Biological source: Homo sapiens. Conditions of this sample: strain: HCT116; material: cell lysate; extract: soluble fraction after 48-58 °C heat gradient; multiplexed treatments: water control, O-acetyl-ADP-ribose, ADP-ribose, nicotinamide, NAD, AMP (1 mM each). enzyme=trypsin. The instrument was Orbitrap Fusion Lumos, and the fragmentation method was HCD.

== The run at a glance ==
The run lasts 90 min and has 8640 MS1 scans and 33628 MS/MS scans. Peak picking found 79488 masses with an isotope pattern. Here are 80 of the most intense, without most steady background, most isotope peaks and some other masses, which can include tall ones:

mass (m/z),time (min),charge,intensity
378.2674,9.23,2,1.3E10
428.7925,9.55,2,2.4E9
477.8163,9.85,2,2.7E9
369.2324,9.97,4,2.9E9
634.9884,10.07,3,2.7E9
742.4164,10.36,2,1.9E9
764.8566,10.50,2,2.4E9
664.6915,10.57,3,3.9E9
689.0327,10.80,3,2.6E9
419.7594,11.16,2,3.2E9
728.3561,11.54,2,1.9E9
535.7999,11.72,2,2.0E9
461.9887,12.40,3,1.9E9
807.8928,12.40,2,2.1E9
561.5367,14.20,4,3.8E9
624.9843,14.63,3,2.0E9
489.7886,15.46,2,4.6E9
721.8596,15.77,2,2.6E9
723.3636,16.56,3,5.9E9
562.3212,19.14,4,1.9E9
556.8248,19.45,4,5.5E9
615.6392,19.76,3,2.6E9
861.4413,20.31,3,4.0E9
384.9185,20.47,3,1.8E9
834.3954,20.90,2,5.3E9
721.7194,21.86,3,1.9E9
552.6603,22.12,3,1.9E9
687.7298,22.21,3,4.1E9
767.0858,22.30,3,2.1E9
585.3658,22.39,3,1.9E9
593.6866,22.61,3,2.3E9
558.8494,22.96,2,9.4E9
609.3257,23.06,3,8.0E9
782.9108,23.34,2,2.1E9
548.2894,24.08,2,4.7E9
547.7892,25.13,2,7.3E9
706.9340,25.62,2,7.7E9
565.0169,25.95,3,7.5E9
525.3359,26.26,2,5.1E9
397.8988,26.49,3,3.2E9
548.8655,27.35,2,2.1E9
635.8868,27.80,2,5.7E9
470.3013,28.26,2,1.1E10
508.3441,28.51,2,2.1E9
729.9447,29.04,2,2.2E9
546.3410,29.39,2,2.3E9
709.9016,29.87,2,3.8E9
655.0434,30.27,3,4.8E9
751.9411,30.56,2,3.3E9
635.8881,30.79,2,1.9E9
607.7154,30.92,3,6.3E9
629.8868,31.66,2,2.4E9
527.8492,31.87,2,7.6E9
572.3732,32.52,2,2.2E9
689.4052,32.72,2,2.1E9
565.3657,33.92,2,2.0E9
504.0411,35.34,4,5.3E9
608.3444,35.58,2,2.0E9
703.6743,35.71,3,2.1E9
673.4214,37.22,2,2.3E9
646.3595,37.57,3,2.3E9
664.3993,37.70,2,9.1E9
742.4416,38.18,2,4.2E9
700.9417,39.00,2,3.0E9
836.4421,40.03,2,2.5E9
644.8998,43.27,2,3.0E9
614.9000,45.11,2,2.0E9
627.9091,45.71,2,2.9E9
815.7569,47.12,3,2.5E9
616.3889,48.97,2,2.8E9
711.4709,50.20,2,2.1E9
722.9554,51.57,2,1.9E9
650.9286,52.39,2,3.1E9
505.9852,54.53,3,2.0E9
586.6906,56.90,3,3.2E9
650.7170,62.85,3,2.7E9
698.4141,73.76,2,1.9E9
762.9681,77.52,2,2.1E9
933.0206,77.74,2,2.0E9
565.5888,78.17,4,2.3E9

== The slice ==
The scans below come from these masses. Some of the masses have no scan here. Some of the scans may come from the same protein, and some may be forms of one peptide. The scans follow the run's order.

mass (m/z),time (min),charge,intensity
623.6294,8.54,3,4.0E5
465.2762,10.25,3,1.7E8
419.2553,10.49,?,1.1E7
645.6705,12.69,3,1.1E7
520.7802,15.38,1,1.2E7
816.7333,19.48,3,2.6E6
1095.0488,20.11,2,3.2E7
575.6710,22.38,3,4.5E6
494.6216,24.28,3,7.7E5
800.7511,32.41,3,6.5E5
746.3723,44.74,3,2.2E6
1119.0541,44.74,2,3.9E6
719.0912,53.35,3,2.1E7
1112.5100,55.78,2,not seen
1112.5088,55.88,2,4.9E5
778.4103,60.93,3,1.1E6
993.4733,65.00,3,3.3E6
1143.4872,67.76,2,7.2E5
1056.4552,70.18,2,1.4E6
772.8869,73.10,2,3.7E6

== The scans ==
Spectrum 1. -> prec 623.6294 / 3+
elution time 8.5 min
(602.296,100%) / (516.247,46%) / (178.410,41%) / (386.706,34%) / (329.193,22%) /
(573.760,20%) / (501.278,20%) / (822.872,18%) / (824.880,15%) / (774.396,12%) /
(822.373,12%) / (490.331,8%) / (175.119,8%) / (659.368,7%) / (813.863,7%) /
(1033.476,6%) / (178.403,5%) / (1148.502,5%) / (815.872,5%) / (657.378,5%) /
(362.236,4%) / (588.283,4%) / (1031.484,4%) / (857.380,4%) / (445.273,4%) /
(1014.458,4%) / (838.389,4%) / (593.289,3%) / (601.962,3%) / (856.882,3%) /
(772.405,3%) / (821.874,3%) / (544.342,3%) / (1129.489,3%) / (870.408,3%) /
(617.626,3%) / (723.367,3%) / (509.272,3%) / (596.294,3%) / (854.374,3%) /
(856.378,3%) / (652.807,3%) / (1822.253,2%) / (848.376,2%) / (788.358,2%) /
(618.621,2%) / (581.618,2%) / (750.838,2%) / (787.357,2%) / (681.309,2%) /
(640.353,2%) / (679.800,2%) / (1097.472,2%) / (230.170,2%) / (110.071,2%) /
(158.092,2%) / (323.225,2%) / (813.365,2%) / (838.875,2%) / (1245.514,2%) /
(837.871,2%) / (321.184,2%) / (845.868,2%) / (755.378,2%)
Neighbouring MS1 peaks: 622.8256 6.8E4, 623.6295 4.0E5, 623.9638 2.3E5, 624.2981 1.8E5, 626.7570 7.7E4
Hits: {"(+304.21)-GM(+15.99)VDDGSDDRPAGTR": "near certain"}
Ion assignments:
158.092	y1-NH3
175.119	y1
329.193	y6++
362.236	b1
386.706	y7++
445.273	b2-CH4SO
501.278	y5
509.272	b2
516.247	y10++
544.342	b3-CH4SO
573.760	y11++
602.296	prec-CH4SO+++
617.626	prec-H2O+++
640.353	y6-NH3
657.378	y6
659.368	b4-CH4SO
723.367	b4
755.378	y7-NH3
772.405	y7
774.396	b5-CH4SO
788.358	b13-H2O++
838.389	b5
838.875	b14-H2O++
870.408	y8-NH3
1014.458	y10-NH3
1031.484	y10
1033.476	b8-CH4SO
1097.472	b8
1129.489	y11-NH3
1148.502	b9-CH4SO

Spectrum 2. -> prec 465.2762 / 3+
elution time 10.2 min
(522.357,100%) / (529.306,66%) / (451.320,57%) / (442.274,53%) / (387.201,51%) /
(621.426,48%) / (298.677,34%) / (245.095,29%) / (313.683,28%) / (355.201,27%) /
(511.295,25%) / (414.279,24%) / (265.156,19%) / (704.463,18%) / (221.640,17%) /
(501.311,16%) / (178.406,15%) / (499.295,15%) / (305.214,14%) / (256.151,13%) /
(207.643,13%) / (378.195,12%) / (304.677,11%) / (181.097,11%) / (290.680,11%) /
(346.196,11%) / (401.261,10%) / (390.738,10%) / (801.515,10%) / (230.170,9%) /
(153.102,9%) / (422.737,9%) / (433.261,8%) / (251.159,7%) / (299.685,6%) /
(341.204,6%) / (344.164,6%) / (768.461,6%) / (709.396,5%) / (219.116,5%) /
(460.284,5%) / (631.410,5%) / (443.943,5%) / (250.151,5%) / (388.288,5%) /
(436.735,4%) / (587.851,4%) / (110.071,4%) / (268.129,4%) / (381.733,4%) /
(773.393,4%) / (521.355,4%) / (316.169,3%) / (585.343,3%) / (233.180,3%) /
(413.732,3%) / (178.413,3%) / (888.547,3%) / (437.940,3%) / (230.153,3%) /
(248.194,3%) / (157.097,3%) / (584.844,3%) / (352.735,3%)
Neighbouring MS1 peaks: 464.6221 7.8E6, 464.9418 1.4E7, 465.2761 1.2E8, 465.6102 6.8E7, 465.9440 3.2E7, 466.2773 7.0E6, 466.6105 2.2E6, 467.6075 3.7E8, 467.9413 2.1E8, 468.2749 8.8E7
Hits: {"(+304.21)-HSPM(+15.99)VAK(+304.21)": "near certain"}
Ion assignments:
110.071	imm. H
221.640	b1++
245.095	int(PM(+15.99))
256.151	b2-H2O++
265.156	b2++
304.677	b3-H2O++
305.214	tag ion
313.683	b3++
344.164	int(PM(+15.99)V)
378.195	b4-H2O++
387.201	b4++
401.261	y5-CH4SO++
414.279	a1
433.261	y5++
436.735	b5++
442.274	b1
443.943	prec-CH4SO+++
451.320	y1
501.311	a2
511.295	b2-H2O
522.357	y2
529.306	b2
621.426	y3
704.463	y4-CH4SO
709.396	b4-CH4SO
768.461	y4
773.393	b4
801.515	y5-CH4SO
888.547	y6-CH4SO

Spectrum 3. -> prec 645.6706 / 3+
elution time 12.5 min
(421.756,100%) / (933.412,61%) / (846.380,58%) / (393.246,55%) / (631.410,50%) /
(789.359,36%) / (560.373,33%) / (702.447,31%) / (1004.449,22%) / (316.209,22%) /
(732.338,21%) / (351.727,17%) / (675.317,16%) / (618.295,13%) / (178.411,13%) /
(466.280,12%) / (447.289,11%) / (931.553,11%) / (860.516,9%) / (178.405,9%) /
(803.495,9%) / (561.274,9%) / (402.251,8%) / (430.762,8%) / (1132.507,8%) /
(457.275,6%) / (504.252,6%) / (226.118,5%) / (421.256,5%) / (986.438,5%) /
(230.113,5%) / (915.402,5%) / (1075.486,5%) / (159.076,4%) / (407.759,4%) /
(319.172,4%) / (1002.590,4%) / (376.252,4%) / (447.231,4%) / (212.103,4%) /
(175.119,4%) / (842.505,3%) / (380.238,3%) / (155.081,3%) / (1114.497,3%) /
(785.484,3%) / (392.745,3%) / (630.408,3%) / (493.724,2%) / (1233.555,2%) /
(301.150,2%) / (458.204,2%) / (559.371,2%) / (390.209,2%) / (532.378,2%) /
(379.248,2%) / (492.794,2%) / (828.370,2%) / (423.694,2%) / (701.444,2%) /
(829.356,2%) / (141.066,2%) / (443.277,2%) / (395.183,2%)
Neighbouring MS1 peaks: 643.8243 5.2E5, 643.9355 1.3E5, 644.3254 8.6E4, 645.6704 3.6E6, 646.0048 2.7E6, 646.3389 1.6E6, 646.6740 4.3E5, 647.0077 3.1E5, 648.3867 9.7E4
Hits: {"(+304.21)-AALAATGAASGGGGGGGGAGSR": "near certain"}
Ion assignments:
141.066	int(TG-H2O)
159.076	int(TG)
175.119	y1
212.103	int(ATG-H2O)
230.113	int(ATG)
301.150	int(AATG)
319.172	y3
376.252	b1
390.209	y4
395.183	y11++
423.694	y12++
447.231	y5
447.289	b2
458.204	y13-H2O++
493.724	y14-H2O++
504.252	y6
532.378	a3
560.373	b3
561.274	y7
618.295	y8
631.410	b4
675.317	y9
702.447	b5
732.338	y10
785.484	b6-H2O
789.359	y11
803.495	b6
828.370	y12-H2O
829.356	y12-NH3
842.505	b7-H2O
846.380	y12
860.516	b7
915.402	y13-H2O
931.553	b8
933.412	y13
986.438	y14-H2O
1002.590	b9
1004.449	y14
1075.486	y15
1114.497	y16-H2O
1132.507	y16
1233.555	y17

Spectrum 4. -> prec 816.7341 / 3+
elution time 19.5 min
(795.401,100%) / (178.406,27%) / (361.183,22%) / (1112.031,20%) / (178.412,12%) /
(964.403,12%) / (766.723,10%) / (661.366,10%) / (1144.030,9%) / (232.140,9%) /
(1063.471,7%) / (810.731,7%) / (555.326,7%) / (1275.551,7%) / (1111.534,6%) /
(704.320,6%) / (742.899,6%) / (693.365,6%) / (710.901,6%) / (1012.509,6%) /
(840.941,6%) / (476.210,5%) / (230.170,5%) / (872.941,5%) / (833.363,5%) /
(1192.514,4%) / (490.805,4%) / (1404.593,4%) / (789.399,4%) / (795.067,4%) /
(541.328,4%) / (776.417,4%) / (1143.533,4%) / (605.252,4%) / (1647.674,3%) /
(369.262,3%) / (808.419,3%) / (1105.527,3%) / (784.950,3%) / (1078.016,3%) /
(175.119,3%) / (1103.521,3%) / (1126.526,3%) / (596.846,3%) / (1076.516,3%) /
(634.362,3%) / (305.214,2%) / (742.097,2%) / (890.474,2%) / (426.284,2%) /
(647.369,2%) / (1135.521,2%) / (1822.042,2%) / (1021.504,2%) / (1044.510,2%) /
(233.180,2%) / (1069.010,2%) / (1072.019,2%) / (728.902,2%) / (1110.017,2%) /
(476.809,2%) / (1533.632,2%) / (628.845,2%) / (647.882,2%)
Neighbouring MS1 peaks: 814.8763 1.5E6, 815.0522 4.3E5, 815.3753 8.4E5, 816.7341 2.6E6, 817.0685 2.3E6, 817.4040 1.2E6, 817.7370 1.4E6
Hits: {"(+304.21)-K(+304.21)NEEM(+15.99)EVMEVEDEGR": "near certain"}
Ion assignments:
175.119	y1
232.140	y2
305.214	tag ion
361.183	y3
369.262	b1++
426.284	b2++
476.210	y4
490.805	b3++
555.326	b4++
605.252	y5
628.845	b5++
693.365	b6++
704.320	y6
742.899	b7++
795.401	prec-CH4SO+++
808.419	b8++
810.731	prec-H2O+++
833.363	y7
872.941	b9++
964.403	y8
1044.510	b12++
1063.471	y9
1192.514	y10
1275.551	y11-CH4SO
1404.593	y12-CH4SO
1533.632	y13-CH4SO
1647.674	y14-CH4SO

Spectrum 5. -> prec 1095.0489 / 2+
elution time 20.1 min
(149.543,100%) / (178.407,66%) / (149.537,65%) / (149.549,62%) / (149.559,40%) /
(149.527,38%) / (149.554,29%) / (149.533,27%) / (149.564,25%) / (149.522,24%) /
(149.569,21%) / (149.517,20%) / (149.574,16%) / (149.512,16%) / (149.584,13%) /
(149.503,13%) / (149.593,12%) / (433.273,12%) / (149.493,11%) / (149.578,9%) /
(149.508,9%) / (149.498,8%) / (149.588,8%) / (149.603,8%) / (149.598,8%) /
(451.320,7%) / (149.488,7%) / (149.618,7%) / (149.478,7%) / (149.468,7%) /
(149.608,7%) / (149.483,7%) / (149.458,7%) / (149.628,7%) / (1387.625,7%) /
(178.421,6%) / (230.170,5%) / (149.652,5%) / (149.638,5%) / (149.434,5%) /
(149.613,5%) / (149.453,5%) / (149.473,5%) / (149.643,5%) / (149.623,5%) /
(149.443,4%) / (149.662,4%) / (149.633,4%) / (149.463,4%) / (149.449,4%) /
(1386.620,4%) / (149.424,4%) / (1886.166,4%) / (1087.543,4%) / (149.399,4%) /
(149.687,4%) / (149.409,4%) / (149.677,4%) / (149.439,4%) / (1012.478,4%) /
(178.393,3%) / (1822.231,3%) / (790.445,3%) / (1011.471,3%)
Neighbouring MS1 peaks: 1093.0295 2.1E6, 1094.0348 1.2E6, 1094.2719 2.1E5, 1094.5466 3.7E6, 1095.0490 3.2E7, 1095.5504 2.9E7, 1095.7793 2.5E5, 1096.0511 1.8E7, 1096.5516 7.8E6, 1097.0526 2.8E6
Hits: {"(+304.21)-QLQDSC(+57.02)EEDLSEK(+304.21)": "toss-up"}
Ion assignments:
433.273	b1
451.320	y1

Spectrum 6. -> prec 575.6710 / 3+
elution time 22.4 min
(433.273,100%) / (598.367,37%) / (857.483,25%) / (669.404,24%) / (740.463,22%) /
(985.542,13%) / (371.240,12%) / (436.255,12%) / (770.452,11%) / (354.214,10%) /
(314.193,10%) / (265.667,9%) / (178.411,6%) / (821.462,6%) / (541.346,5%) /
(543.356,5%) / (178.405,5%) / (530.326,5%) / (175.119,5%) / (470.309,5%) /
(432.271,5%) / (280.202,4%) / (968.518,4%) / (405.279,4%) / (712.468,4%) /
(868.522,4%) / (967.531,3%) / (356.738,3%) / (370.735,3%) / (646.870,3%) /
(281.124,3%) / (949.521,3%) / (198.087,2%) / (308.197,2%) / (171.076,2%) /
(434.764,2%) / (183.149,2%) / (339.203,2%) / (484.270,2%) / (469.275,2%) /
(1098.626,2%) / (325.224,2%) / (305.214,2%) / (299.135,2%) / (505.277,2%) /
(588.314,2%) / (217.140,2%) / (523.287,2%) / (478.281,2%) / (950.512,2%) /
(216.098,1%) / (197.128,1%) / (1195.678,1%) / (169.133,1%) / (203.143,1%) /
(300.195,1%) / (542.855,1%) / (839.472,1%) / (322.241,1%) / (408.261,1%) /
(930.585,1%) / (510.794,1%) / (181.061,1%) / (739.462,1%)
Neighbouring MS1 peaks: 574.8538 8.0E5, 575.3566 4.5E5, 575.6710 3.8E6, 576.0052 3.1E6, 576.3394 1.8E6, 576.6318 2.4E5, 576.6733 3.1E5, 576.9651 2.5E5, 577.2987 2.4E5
Hits: {"(+304.21)-QPPIQSTAGAVPVR": "near certain"}
Ion assignments:
169.133	int(VP-CO)
175.119	y1
197.128	int(VP)
198.087	int(QS-H2O)
216.098	int(QS)
305.214	tag ion
308.197	int(PPI)
339.203	int(PIQ)
354.214	y3-NH3
371.240	y3
405.279	a1
433.273	b1
436.255	int(PPIQ)
470.309	y4
484.270	y10-H2O++
523.287	int(PPIQS)
530.326	b2
541.346	y5
598.367	y6
646.870	y13++
669.404	y7
712.468	a4
740.463	b4
770.452	y8
839.472	y9-H2O
857.483	y9
868.522	b5
967.531	y10-H2O
968.518	y10-NH3
985.542	y10
1098.626	y11
1195.678	y12

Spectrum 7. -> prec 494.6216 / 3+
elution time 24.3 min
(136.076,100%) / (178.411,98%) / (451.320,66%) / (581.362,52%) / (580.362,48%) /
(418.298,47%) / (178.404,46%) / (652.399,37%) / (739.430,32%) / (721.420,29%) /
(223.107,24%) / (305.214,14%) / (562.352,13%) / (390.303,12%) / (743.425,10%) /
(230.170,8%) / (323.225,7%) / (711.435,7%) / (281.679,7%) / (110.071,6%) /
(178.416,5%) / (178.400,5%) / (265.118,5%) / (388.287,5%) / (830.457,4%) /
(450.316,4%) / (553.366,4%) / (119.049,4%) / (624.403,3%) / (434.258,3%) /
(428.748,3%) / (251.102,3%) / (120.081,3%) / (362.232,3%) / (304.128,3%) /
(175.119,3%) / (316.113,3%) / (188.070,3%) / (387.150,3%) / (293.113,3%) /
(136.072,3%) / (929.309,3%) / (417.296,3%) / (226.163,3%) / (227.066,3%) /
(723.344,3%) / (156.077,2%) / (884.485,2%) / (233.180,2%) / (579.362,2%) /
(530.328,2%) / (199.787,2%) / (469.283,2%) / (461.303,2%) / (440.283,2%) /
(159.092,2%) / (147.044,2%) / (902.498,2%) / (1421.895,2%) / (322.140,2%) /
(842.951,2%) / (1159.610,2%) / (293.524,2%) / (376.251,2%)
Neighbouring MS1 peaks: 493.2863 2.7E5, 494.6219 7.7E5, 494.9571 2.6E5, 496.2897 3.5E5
Hits: {"(+304.21)-LYASYEK(+304.21)": "near certain"}
Ion assignments:
136.076	imm. Y
223.107	int(SY-CO)
226.163	y1++
251.102	int(SY)
265.118	int(YE-CO)
281.679	y2-H2O++
293.113	int(YE)
304.128	int(YAS-H2O)
305.214	tag ion
322.140	int(YAS)
390.303	a1
418.298	b1
451.320	y1
553.366	a2
562.352	y2-H2O
580.362	y2
581.362	b2
624.403	a3
652.399	b3
711.435	a4
721.420	b4-H2O
739.430	b4
743.425	y3
830.457	y4
884.485	b5-H2O
902.498	b5

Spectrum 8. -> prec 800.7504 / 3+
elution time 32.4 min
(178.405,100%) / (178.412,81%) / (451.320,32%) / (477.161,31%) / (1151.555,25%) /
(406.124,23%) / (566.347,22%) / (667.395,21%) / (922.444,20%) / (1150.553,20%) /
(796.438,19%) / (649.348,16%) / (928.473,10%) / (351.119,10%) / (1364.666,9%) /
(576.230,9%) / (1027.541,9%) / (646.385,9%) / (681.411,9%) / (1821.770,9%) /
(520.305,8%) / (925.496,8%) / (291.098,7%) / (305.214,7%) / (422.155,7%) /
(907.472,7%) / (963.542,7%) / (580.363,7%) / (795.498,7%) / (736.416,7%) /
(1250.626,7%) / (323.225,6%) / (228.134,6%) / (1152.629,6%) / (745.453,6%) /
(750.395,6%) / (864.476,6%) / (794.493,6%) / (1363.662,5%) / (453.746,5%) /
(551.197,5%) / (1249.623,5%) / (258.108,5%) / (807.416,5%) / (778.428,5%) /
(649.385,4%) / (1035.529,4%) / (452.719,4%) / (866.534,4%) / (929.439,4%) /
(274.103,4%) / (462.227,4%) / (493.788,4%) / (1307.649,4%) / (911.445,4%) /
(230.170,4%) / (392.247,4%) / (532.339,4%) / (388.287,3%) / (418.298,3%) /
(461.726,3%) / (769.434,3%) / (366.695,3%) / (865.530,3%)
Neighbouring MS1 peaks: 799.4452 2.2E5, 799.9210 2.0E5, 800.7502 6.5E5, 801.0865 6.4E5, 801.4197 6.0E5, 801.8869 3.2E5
Hits: {"(+304.21)-SQETGDLDVGGLQETDK(+304.21)": "near certain"}
Ion assignments:
228.134	int(GGL)
274.103	int(TGD)
305.214	tag ion
392.247	b1
451.320	y1
453.746	y5-H2O++
520.305	b2
566.347	y2
649.348	b3
649.385	y3-H2O
667.395	y3
750.395	b4
778.428	y4-H2O
796.438	y4
807.416	b5
907.472	y5-NH3
922.444	b6
1035.529	b7
1150.553	b8
1151.555	b8 isotope
1249.623	b9
1250.626	b9 isotope
1363.662	b11

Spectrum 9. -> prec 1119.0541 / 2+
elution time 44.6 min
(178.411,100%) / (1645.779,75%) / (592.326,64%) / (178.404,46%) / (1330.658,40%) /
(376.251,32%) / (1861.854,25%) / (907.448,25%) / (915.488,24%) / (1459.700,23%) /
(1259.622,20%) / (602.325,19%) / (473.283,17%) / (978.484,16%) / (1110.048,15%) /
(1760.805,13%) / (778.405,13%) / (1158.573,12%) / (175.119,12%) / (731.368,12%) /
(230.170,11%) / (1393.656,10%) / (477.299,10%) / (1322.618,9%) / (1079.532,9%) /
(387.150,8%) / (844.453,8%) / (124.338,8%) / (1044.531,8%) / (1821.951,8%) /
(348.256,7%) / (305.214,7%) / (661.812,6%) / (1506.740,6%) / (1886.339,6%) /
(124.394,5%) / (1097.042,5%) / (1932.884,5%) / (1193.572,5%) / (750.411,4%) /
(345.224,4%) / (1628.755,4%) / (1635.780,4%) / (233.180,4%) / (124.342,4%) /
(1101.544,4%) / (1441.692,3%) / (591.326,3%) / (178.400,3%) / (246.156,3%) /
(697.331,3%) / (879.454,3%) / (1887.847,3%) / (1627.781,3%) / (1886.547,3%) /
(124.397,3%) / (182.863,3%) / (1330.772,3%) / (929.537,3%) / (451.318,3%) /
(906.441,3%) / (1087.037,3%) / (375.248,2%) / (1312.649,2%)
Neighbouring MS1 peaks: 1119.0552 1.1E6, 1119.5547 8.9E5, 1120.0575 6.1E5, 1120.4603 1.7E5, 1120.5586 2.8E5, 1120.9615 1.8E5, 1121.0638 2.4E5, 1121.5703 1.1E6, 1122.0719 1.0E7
Hits: {"(+304.21)-ATDWEATNEAIEEQVAR": "near certain"}
Ion assignments:
175.119	y1
246.156	y2
305.214	tag ion
345.224	y3
348.256	a1
376.251	b1
387.150	int(EEQ)
473.283	y4
477.299	b2
592.326	b3
602.325	y5
731.368	y6
750.411	a4
778.405	b4
844.453	y7
879.454	a5
907.448	b5
915.488	y8
978.484	b6
1044.531	y9
1079.532	b7
1110.048	prec-H2O++
1158.573	y10
1193.572	b8
1259.622	y11
1312.649	y12-H2O
1322.618	b9
1330.658	y12
1393.656	b10
1441.692	y13-H2O
1459.700	y13
1506.740	b11
1627.781	y14-H2O
1628.755	y14-NH3
1635.780	b12
1645.779	y14
1760.805	y15
1861.854	y16

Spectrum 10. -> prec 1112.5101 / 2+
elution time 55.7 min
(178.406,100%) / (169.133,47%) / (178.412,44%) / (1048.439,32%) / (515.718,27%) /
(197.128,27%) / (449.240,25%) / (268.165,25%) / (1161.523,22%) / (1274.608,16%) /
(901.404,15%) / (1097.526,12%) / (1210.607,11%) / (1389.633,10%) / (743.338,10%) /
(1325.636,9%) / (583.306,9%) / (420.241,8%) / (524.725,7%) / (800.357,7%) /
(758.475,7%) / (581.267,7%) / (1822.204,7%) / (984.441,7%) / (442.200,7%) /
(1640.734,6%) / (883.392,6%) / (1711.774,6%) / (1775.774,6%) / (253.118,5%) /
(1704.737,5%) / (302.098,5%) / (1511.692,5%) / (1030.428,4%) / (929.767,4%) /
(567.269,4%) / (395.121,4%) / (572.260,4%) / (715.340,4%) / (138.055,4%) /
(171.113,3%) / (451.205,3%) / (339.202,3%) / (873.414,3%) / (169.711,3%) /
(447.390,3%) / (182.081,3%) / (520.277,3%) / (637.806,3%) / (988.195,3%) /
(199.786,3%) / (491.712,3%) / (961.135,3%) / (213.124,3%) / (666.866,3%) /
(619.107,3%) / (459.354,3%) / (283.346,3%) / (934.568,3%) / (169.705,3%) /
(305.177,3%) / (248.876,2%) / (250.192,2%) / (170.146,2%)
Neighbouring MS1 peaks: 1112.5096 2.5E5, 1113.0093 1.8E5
Hits: {"(+304.21)-DYC(+57.02)GTM(+15.99)IIDGEEAPVAY": "near certain"}
Ion assignments:
182.081	y1
253.118	y2
268.165	int(APV)
302.098	int(DGE)
339.202	int(APVA)
420.241	b1
449.240	y4
520.277	y5
583.306	b2
715.340	a3
743.338	b3
800.357	b4
873.414	a5
883.392	b5-H2O
901.404	b5
984.441	b6-CH4SO
1030.428	b6-H2O
1048.439	b6
1097.526	b7-CH4SO
1161.523	b7
1210.607	b8-CH4SO
1274.608	b8
1325.636	b9-CH4SO
1389.633	b9
1511.692	b11-CH4SO
1640.734	b12-CH4SO
1704.737	b12
1711.774	b13-CH4SO
1775.774	b13

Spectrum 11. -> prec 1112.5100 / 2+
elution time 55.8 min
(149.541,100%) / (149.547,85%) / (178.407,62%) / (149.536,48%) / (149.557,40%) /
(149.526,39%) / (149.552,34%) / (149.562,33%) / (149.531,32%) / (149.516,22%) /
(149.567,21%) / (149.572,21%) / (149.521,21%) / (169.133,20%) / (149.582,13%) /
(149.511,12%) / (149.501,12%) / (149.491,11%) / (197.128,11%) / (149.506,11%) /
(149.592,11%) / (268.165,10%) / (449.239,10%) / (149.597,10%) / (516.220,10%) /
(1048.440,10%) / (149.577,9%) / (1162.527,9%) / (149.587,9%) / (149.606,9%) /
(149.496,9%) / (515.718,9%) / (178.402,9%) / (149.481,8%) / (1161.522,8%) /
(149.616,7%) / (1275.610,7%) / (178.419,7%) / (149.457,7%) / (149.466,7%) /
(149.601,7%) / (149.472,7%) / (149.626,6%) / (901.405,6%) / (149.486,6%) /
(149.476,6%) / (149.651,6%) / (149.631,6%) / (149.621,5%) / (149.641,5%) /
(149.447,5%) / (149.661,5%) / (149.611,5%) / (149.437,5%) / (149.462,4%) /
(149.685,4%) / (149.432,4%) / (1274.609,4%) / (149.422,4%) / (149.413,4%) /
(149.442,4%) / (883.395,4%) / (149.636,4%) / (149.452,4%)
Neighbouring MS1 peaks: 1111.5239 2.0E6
Same precursor as scan 10 and at about the same time. Shared peaks include that scan's b5, b6, b7, b8 and y4.
Hits: {"(+304.21)-DYC(+57.02)GTM(+15.99)IIDGEEAPVAY": "toss-up"}
Ion assignments:
449.239	y4
883.395	b5-H2O
901.405	b5
1048.440	b6
1161.522	b7
1162.527	b7 isotope
1274.609	b8

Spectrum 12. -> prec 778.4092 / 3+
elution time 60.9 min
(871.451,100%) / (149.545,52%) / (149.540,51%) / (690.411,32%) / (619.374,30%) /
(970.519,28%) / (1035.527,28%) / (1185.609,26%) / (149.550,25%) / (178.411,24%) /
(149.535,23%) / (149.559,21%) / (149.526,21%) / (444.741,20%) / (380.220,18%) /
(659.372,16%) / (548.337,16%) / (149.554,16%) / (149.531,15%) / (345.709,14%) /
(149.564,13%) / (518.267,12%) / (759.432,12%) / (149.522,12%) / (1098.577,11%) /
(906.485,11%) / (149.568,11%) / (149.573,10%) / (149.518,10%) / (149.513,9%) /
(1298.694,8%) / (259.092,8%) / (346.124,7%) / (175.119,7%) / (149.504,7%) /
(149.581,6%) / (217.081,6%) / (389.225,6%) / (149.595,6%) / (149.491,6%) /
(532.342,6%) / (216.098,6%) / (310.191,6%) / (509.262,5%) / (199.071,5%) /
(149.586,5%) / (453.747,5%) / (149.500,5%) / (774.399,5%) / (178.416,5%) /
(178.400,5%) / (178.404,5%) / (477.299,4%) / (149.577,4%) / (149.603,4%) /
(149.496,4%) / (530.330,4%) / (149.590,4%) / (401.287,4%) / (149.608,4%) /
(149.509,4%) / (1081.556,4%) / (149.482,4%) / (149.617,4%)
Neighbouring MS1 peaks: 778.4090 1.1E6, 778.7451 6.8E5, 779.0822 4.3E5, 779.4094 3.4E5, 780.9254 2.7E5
Hits: {"(+304.21)-TAAAASEELSQVPDEELLR": "near certain"}
Ion assignments:
175.119	y1
199.071	int(SE-H2O)
216.098	int(SQ)
217.081	int(SE)
259.092	int(EE)
346.124	int(SEE)
401.287	y3
477.299	b2
530.330	y4
548.337	b3
619.374	b4
659.372	y5
690.411	b5
759.432	b6-H2O
774.399	y6
871.451	y7
906.485	b7
970.519	y8
1035.527	b8
1081.556	y9-NH3
1098.577	y9
1185.609	y10
1298.694	y11

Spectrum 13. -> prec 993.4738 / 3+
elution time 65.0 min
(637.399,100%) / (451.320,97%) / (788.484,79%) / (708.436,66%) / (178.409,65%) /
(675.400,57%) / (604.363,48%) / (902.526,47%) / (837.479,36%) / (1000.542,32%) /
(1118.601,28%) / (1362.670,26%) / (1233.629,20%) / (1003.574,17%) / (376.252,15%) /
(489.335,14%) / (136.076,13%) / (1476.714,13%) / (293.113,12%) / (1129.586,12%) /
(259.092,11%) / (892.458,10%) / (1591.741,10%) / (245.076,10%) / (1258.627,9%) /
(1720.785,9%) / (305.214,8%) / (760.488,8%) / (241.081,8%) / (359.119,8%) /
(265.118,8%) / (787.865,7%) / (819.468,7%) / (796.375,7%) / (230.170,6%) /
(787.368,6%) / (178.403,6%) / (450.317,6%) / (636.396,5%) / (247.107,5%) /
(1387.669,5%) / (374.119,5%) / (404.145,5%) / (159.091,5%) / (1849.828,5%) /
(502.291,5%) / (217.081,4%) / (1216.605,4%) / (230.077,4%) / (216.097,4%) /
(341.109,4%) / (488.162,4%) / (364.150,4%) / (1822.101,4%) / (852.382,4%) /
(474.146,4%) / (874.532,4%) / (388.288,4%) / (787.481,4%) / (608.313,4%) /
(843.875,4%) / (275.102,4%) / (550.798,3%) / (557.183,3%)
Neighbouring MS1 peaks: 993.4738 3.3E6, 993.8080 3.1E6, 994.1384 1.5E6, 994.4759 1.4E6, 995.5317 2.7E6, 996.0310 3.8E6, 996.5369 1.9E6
Hits: {"(+304.21)-ALDALNTDDENDEEEYEAWK(+304.21)": "near certain"}
Ion assignments:
136.076	imm. Y
159.091	imm. W
216.097	int(NT)
217.081	int(TD)
230.077	int(ND)
241.081	int(EE-H2O)
245.076	int(DE)
259.092	int(EE)
265.118	int(EY-CO)
275.102	int(EY-H2O)
293.113	int(EY)
305.214	tag ion
341.109	int(DEN-H2O)
359.119	int(DEN)
364.150	int(YEA)
374.119	int(DEE)
376.252	b1
451.320	y1
474.146	int(DDEN)
488.162	int(ENDE)
489.335	b2
604.363	b3
637.399	y2
675.400	b4
708.436	y3
760.488	a5
788.484	b5
819.468	y4-H2O
837.479	y4
874.532	a6
902.526	b6
1000.542	y5
1003.574	b7
1118.601	b8
1129.586	y6
1216.605	b9-NH3
1233.629	b9
1258.627	y7
1362.670	b10
1387.669	y8
1476.714	b11
1591.741	b12
1720.785	b13
1849.828	b14

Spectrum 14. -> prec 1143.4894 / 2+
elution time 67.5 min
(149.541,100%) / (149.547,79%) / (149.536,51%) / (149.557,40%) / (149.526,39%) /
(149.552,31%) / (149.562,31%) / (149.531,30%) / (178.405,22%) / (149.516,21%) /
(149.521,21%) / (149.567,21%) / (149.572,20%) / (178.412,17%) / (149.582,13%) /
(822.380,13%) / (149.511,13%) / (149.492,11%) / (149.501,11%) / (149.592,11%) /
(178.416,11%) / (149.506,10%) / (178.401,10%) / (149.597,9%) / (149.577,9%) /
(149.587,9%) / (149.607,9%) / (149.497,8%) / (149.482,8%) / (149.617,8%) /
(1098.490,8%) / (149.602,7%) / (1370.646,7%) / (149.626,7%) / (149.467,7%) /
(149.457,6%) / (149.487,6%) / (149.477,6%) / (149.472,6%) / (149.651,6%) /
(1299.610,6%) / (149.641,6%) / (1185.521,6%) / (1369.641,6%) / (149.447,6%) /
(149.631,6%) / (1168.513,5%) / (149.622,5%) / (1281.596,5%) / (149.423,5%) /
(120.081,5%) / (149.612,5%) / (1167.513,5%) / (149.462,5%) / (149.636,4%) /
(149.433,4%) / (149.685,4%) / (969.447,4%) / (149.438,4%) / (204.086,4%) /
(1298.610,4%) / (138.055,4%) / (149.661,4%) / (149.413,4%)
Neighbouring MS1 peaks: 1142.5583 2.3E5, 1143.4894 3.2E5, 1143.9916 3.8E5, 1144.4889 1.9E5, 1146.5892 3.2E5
Hits: {"(+304.21)-SGEEDFESLASQFSDC(+57.02)SS": "likely"}
Ion assignments:
120.081	imm. F
822.380	b5
969.447	b6
1098.490	b7
1167.513	b8-H2O
1168.513	b8-H2O isotope
1185.521	b8
1298.610	b9
1299.610	b9 isotope
1369.641	b10
1370.646	b10 isotope

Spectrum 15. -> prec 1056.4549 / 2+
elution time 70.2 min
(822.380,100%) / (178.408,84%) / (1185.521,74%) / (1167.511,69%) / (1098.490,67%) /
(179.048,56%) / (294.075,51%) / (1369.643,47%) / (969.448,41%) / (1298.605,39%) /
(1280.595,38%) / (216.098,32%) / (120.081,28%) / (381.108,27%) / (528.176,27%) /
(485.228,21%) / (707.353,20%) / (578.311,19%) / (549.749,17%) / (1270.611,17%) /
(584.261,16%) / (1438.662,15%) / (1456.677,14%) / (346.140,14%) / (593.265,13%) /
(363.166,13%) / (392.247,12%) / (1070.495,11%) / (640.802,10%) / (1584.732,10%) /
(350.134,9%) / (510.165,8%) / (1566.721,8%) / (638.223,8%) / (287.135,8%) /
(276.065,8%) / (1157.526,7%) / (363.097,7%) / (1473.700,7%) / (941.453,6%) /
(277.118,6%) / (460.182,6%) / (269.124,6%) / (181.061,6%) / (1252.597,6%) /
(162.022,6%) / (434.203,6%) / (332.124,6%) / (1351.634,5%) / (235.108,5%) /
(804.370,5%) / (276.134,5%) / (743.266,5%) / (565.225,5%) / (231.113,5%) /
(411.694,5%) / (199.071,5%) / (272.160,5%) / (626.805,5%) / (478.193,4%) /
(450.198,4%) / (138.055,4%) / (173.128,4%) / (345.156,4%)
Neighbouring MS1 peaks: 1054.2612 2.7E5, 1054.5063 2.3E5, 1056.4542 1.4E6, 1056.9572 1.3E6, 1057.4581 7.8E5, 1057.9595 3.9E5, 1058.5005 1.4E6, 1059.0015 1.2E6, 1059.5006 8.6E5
Hits: {"(+304.21)-SGEEDFESLASQFSDC(+57.02)": "near certain"}
Ion assignments:
120.081	imm. F
179.048	y1
216.098	int(SQ)
235.108	int(FS)
269.124	int(ASQ-H2O)
272.160	int(SLA)
276.065	y2-H2O
276.134	int(QF)
277.118	int(FE)
287.135	int(ASQ)
294.075	y2
332.124	int(FSD-H2O)
345.156	int(SQF-H2O)
350.134	int(FSD)
363.097	y3-H2O
363.166	int(SQF)
381.108	y3
392.247	b1
434.203	int(ASQF)
450.198	int(SQFS)
478.193	int(QFSD)
510.165	y4-H2O
528.176	y4
578.311	b3
638.223	y5-H2O
707.353	b4
743.266	y6
804.370	b5-H2O
822.380	b5
941.453	a6
969.448	b6
1070.495	a7
1098.490	b7
1157.526	a8
1167.511	b8-H2O
1185.521	b8
1270.611	a9
1280.595	b9-H2O
1298.605	b9
1351.634	b10-H2O
1369.643	b10
1438.662	b11-H2O
1456.677	b11
1566.721	b12-H2O
1584.732	b12

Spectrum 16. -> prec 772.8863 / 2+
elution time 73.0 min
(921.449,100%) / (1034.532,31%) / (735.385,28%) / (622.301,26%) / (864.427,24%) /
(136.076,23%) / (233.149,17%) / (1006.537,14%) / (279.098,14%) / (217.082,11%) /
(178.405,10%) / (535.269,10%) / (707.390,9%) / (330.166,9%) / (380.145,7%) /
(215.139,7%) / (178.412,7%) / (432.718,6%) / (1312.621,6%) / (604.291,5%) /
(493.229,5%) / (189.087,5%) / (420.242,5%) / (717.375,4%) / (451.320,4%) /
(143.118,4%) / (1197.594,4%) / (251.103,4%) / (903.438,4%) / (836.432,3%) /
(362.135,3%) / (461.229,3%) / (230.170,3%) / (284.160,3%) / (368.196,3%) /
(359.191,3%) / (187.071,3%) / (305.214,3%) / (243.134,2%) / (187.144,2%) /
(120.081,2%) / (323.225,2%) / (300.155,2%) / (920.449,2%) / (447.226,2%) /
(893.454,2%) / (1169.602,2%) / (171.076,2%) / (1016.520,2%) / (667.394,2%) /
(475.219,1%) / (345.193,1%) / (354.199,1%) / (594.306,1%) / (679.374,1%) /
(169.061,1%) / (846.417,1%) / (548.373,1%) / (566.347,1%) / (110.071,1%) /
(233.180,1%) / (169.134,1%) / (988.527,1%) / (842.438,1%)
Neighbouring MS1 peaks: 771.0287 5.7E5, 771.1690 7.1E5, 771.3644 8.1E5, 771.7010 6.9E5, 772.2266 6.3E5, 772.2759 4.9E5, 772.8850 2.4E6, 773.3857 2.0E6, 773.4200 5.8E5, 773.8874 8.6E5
Hits: {"(+304.21)-DDSIEGIYDTL": "near certain"}
Ion assignments:
136.076	imm. Y
169.061	int(EG-H2O)
187.071	int(EG)
189.087	int(DT-CO)
215.139	y2-H2O
217.082	int(DT)
233.149	y2
243.134	int(IE)
251.103	int(YD-CO)
279.098	int(YD)
300.155	int(IEG)
305.214	tag ion
330.166	y3-H2O
362.135	int(YDT-H2O)
380.145	int(YDT)
420.242	b1
493.229	y4-H2O
535.269	b2
594.306	a3
604.291	b3-H2O
622.301	b3
707.390	a4
717.375	b4-H2O
735.385	b4
836.432	a5
846.417	b5-H2O
864.427	b5
893.454	a6
903.438	b6-H2O
921.449	b6
1006.537	a7
1016.520	b7-H2O
1034.532	b7
1169.602	a8
1197.594	b8
1312.621	b9

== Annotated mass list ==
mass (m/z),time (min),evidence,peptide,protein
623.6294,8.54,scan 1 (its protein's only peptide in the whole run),(+304.21)-GM(+15.99)VDDGSDDRPAGTR,PDLIM3 (rests on one peptide)
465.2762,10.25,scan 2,(+304.21)-HSPM(+15.99)VAK(+304.21),RRM1
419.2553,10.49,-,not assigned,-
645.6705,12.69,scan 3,(+304.21)-AALAATGAASGGGGGGGGAGSR,CCDC85C
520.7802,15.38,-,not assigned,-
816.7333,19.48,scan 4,(+304.21)-K(+304.21)NEEM(+15.99)EVMEVEDEGR,MFAP1
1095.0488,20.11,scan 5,(+304.21)-QLQDSC(+57.02)EEDLSEK(+304.21) (uncertain),"CCDC85C, if the peptide is right"
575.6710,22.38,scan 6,(+304.21)-QPPIQSTAGAVPVR,MFAP1
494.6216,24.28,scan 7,(+304.21)-LYASYEK(+304.21),RRM1
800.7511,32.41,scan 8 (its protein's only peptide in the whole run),(+304.21)-SQETGDLDVGGLQETDK(+304.21),FBLN1 (rests on one peptide)
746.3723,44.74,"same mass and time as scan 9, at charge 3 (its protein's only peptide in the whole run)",(+304.21)-ATDWEATNEAIEEQVAR,OTUD5 (rests on one peptide)
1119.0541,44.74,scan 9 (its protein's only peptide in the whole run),(+304.21)-ATDWEATNEAIEEQVAR,OTUD5 (rests on one peptide)
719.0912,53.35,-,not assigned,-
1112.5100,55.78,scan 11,(+304.21)-DYC(+57.02)GTM(+15.99)IIDGEEAPVAY (uncertain),"MAOB, if the peptide is right"
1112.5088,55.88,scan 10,(+304.21)-DYC(+57.02)GTM(+15.99)IIDGEEAPVAY,MAOB
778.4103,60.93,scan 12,(+304.21)-TAAAASEELSQVPDEELLR,CCDC85C
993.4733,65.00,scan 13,(+304.21)-ALDALNTDDENDEEEYEAWK(+304.21),MFAP1
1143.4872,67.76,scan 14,(+304.21)-SGEEDFESLASQFSDC(+57.02)SS (uncertain),"PIN1, if the peptide is right"
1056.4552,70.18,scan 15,(+304.21)-SGEEDFESLASQFSDC(+57.02),PIN1
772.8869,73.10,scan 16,(+304.21)-DDSIEGIYDTL,RRM1

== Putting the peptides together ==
- Scans 2, 7 and 16: 3 peptides of Ribonucleoside-diphosphate reductase large subunit (RRM1, P23921). These scans cover residues 112-118, 225-235 and 370-376 of its 792 residues.
- Scans 3 and 12: 2 peptides of Coiled-coil domain-containing protein 85C (CCDC85C, A6NKD9). These scans cover residues 7-25 and 156-177 of its 419 residues. Scan 5 may belong here too.
- Scans 4, 6 and 13: 3 peptides of Microfibrillar-associated protein 1 (MFAP1, P55081). These scans cover residues 10-23, 160-174 and 261-280 of its 439 residues.